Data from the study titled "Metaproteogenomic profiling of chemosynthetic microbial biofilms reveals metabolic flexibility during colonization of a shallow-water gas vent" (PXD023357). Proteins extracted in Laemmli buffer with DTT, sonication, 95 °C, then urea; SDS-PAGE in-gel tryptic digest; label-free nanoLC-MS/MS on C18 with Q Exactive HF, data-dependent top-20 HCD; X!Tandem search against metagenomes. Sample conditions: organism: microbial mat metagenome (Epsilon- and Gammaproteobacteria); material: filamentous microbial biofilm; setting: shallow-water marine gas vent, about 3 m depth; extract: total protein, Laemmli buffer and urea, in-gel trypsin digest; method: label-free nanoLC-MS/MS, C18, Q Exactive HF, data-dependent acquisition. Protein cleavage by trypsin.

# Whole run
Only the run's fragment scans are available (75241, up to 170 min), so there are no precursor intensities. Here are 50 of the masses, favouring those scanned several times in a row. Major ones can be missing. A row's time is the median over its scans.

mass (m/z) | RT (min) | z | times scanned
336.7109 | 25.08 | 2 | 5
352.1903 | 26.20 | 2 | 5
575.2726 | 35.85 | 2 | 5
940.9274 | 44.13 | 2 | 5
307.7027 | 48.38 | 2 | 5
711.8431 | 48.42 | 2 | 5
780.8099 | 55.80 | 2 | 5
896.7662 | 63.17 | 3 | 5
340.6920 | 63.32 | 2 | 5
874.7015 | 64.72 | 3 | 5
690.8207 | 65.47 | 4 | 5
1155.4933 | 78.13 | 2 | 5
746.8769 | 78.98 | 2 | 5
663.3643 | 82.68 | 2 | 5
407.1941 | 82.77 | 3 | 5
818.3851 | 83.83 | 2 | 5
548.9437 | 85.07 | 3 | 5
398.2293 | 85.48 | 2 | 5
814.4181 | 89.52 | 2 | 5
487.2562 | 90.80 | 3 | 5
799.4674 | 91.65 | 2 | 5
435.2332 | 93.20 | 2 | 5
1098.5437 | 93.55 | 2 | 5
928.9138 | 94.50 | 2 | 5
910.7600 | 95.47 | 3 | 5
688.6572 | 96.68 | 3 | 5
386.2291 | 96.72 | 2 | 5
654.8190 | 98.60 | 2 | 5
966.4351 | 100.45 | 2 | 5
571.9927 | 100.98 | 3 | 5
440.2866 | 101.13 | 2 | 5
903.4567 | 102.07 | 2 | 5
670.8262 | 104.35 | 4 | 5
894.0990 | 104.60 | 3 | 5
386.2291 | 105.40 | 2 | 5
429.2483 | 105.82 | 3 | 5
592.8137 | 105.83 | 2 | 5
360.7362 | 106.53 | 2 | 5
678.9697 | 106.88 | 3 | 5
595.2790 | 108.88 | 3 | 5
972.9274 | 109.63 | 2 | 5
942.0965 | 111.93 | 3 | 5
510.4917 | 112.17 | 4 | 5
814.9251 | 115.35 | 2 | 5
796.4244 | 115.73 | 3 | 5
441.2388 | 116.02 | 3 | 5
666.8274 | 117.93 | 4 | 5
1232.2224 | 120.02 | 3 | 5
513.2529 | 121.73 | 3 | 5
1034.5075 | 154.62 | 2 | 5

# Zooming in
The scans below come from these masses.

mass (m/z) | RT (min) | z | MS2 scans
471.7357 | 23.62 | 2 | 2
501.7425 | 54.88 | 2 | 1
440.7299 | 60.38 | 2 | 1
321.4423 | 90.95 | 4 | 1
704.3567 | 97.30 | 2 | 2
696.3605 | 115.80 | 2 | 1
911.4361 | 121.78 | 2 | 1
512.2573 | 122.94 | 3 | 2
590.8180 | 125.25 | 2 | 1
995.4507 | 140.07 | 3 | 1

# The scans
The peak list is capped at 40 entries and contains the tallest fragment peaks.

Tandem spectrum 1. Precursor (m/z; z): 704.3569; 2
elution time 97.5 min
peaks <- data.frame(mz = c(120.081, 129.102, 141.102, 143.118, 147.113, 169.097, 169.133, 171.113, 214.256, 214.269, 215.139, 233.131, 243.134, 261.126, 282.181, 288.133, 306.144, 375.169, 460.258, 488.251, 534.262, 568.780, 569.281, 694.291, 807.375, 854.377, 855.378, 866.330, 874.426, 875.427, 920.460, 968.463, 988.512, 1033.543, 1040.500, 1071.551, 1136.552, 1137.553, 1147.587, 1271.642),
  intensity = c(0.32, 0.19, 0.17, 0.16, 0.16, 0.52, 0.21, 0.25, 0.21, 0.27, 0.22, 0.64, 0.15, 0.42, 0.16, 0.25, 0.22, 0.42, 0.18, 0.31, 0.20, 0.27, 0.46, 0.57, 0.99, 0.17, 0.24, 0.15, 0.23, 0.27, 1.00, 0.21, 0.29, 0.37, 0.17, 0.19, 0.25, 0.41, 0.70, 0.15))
Best match: M(+15.99)INIILC(+57.02)GGSGTR - 0.99
Ion assignments: 233.131: a2+, 261.126: b2+, 375.169: b3+, 460.258: a4+, 488.251: b4+, 534.262: y6+, 694.291: y7+, 807.375: y8+, 920.460: y9+, 1033.543: y10+, 1147.587: y11+

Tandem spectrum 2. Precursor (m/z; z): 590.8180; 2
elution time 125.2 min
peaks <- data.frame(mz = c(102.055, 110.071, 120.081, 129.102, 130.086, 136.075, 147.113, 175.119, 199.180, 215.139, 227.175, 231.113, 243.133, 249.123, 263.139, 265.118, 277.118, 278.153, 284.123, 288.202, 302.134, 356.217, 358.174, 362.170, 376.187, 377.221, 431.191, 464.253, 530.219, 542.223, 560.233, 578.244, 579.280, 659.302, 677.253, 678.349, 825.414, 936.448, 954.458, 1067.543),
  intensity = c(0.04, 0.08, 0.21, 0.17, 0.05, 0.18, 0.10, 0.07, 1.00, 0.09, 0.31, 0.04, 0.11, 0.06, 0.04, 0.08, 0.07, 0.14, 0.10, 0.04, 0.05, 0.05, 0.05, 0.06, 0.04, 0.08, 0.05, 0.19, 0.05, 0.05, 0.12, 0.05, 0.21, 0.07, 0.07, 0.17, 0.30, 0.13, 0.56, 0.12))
Best match: no peptide assigned

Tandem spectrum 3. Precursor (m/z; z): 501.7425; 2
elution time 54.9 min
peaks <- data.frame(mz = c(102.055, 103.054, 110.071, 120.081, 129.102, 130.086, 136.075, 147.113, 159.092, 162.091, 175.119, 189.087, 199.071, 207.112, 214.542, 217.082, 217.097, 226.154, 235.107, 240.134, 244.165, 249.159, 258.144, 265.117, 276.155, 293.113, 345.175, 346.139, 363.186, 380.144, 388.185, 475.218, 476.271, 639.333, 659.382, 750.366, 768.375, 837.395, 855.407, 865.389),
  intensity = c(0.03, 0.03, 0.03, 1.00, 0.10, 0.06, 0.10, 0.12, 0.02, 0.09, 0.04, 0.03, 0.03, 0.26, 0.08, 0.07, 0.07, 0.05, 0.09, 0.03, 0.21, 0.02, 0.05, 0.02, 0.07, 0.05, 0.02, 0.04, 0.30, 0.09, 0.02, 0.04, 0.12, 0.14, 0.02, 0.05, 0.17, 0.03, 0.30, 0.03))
Best match: FSEYISEK - 0.99
Ion assignments: 102.055: imm(E), 120.081: imm(F), 129.102: y1-H2O+, 130.086: y1-NH3+, 136.075: imm(Y), 147.113: y1+, 189.087: SE-CO internal, 199.071: SE-H2O internal, 207.112: a2+, 217.082: SE internal, 217.097: b2-H2O+, 235.107: b2+, 258.144: y2-H2O+, 265.117: EY-CO internal, 276.155: y2+, 293.113: EY internal, 345.175: y3-H2O+, 346.139: b3-H2O+, 363.186: y3+, 380.144: SEY internal, 476.271: y4+, 639.333: y5+, 750.366: y6-H2O+, 768.375: y6+, 837.395: y7-H2O+, 855.407: y7+

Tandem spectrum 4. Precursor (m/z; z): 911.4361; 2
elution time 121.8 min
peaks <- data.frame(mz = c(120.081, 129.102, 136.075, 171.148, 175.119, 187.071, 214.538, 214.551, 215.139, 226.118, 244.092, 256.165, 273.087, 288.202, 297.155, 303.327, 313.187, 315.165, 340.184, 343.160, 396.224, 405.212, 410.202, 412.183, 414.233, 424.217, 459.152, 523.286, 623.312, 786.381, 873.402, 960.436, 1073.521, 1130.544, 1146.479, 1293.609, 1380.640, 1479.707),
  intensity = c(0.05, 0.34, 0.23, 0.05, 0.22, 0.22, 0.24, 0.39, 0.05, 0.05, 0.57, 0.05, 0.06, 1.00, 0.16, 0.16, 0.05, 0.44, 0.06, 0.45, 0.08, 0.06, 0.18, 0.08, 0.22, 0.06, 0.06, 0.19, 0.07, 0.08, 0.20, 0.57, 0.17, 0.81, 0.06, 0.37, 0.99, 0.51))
Best match: GEGVVSYGLSSYGYDIR - 0.99
Ion assignments: 136.075: imm(Y), 175.119: y1+, 187.071: b2+, 244.092: b3+, 256.165: GVV internal, 288.202: y2+, 315.165: a4+, 343.160: b4+, 424.217: b5-H2O+, 623.312: y5+, 786.381: y6+, 873.402: y7+, 960.436: y8+, 1073.521: y9+, 1130.544: y10+, 1293.609: y11+, 1380.640: y12+, 1479.707: y13+

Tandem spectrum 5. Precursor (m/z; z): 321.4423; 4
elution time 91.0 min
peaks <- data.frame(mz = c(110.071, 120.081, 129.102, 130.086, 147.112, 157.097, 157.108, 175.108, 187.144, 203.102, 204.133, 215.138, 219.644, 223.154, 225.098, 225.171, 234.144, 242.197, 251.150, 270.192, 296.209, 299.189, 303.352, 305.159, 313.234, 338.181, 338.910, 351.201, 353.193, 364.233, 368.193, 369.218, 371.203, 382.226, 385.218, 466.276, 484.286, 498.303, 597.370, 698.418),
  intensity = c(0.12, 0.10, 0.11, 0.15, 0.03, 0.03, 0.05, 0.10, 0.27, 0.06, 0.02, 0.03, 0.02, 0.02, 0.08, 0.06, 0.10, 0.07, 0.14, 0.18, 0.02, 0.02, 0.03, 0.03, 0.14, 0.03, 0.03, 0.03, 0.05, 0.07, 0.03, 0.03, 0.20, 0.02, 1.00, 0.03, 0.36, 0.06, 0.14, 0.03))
Best match: RLDVTTLLHSK - 0.99
Ion assignments: 110.071: imm(H), 129.102: y1-H2O+, 130.086: y1-NH3+, 147.112: y1+, 175.108: TT-CO internal, 187.144: TL-CO internal, 203.102: TT internal, 215.138: TL internal, 223.154: LH-CO internal, 225.098: HS internal, 234.144: y2+, 242.197: a2+, 251.150: LH internal, 270.192: b2+, 299.189: y5++, 338.181: LHS internal, 353.193: y3-H2O+, 364.233: LLH internal, 368.193: b3-NH3+, 371.203: y3+, 385.218: b3+, 466.276: b4-H2O+, 484.286: b4+, 597.370: y5+, 698.418: y6+

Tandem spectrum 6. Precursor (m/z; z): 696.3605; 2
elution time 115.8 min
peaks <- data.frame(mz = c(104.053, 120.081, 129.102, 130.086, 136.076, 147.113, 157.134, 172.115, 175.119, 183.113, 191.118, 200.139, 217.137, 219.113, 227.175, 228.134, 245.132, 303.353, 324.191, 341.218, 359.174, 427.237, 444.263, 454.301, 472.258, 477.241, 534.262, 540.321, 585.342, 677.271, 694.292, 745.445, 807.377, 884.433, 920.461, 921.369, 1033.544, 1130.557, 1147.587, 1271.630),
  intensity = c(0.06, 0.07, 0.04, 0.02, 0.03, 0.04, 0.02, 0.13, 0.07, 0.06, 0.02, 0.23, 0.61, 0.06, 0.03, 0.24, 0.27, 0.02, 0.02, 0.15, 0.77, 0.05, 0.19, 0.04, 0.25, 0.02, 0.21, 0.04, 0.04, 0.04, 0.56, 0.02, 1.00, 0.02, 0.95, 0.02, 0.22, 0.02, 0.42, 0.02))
Against scan 1, this peptide measures about 15.99 Da lighter. The peaks in common include that scan's y6+, y7+, y8+, y9+, y10+ and y11+. Moved by the same mass: scan 1's b2+ to 245.132, b3+ to 359.174, b4+ to 472.258.
Best match: MINIILC(+57.02)GGSGTR - 0.99
Ion assignments: 104.053: imm(M), 175.119: y1+, 200.139: IN-CO internal, 217.137: a2+, 227.175: II internal, 228.134: IN internal, 245.132: b2+, 341.218: INI internal, 359.174: b3+, 444.263: a4+, 454.301: INII internal, 472.258: b4+, 477.241: y5+, 534.262: y6+, 585.342: b5+, 677.271: y7-NH3+, 694.292: y7+, 807.377: y8+, 920.461: y9+, 1033.544: y10+, 1130.557: y11-NH3+, 1147.587: y11+

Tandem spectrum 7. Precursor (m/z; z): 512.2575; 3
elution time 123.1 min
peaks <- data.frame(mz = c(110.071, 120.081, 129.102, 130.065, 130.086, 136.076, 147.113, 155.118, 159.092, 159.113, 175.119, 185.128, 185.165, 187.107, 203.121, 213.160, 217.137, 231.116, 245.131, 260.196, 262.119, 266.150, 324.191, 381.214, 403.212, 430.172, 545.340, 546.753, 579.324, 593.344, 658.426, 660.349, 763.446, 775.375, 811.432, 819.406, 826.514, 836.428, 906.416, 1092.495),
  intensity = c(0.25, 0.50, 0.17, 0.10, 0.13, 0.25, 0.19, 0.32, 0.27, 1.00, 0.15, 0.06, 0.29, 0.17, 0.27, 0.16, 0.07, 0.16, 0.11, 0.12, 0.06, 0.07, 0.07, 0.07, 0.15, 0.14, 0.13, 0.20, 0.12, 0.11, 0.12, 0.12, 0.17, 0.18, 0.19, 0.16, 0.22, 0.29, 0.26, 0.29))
Best match: VMLVWMDEKPMR - 0.99
Ion assignments: 159.092: imm(W), 175.119: y1+, 203.121: a2+, 231.116: b2+, 403.212: y3+, 546.753: y8++, 660.349: y5+, 775.375: y6+, 906.416: y7+, 1092.495: y8+

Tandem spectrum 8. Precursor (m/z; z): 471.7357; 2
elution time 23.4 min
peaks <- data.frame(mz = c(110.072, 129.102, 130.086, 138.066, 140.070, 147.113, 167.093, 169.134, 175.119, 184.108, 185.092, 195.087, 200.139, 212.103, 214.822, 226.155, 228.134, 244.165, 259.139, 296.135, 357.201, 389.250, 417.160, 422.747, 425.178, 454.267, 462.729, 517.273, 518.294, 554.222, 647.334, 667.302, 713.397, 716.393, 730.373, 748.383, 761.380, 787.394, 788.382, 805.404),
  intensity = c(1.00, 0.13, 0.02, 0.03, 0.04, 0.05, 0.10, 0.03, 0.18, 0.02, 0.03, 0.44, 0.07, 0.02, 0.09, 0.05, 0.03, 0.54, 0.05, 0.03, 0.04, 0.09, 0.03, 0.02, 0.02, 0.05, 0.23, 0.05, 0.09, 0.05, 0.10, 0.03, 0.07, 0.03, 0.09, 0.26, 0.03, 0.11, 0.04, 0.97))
Best match: HGTEEITR - 0.99
Ion assignments: 110.072: imm(H), 167.093: a2+, 175.119: y1+, 195.087: b2+, 259.139: y2-NH3+, 296.135: b3+, 389.250: y3+, 417.160: GTEE internal, 425.178: b4+, 462.729: p-H2O++, 518.294: y4+, 554.222: b5+, 647.334: y5+, 667.302: b6+, 730.373: y6-H2O+, 748.383: y6+, 787.394: y7-H2O+, 788.382: y7-NH3+, 805.404: y7+

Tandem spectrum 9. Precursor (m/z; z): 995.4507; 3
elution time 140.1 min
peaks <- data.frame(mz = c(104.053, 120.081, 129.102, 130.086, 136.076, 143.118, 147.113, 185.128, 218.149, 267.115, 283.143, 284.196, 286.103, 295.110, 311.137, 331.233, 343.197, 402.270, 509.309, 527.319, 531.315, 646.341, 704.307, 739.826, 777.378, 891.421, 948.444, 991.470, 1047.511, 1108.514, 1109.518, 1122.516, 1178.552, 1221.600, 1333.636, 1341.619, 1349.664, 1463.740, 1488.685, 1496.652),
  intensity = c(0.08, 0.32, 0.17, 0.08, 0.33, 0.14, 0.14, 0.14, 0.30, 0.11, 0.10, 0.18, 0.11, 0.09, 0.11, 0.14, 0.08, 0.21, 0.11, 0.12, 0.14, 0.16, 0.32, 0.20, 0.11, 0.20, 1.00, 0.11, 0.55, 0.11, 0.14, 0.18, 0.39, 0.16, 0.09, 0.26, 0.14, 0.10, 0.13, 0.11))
Best match: GLIEGKYDDM(+15.99)SEAAFYMVGNMDEAIAK - 0.99
Ion assignments: 104.053: imm(M), 120.081: imm(F), 129.102: y1-H2O+, 130.086: y1-NH3+, 136.076: imm(Y), 143.118: a2+, 147.113: y1+, 185.128: AI internal, 218.149: y2+, 267.115: YM-CO internal, 283.143: FY-CO internal, 284.196: b3+, 295.110: YM internal, 311.137: FY internal, 331.233: y3+, 402.270: y4+, 531.315: y5+, 646.341: y6+, 704.307: b13-H2O++, 739.826: b14-H2O++, 777.378: y7+, 891.421: y8+, 948.444: y9+, 991.470: b9+, 1047.511: y10+, 1178.552: y11+, 1341.619: y12+, 1488.685: y13+, 1496.652: b14+

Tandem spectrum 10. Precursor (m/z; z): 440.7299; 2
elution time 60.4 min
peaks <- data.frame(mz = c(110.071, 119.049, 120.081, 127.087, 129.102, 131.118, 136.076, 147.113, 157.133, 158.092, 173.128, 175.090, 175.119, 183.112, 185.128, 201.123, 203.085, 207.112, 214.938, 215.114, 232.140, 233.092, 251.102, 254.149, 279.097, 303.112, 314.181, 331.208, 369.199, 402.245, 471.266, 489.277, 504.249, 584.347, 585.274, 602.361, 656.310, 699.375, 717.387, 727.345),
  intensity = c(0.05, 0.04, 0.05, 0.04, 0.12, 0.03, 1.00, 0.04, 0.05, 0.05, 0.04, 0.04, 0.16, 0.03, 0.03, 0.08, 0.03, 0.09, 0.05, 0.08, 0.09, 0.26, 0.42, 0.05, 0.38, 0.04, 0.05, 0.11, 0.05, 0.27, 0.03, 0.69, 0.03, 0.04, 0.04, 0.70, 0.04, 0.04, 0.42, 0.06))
Best match: YDLSAVGR - 0.99
Ion assignments: 136.076: imm(Y), 158.092: y1-NH3+, 173.128: LS-CO internal, 175.119: y1+, 183.112: LS-H2O internal, 201.123: LS internal, 215.114: y2-NH3+, 232.140: y2+, 251.102: a2+, 279.097: b2+, 314.181: y3-NH3+, 331.208: y3+, 402.245: y4+, 471.266: y5-H2O+, 489.277: y5+, 584.347: y6-H2O+, 602.361: y6+, 699.375: y7-H2O+, 717.387: y7+

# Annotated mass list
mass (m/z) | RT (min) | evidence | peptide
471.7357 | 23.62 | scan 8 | HGTEEITR
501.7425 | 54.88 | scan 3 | FSEYISEK
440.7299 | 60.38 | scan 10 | YDLSAVGR
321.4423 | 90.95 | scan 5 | RLDVTTLLHSK
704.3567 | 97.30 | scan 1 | M(+15.99)INIILC(+57.02)GGSGTR
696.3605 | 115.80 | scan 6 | MINIILC(+57.02)GGSGTR
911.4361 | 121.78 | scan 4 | GEGVVSYGLSSYGYDIR
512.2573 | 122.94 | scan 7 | VMLVWMDEKPMR
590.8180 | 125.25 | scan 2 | not assigned
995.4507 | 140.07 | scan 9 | GLIEGKYDDM(+15.99)SEAAFYMVGNMDEAIAK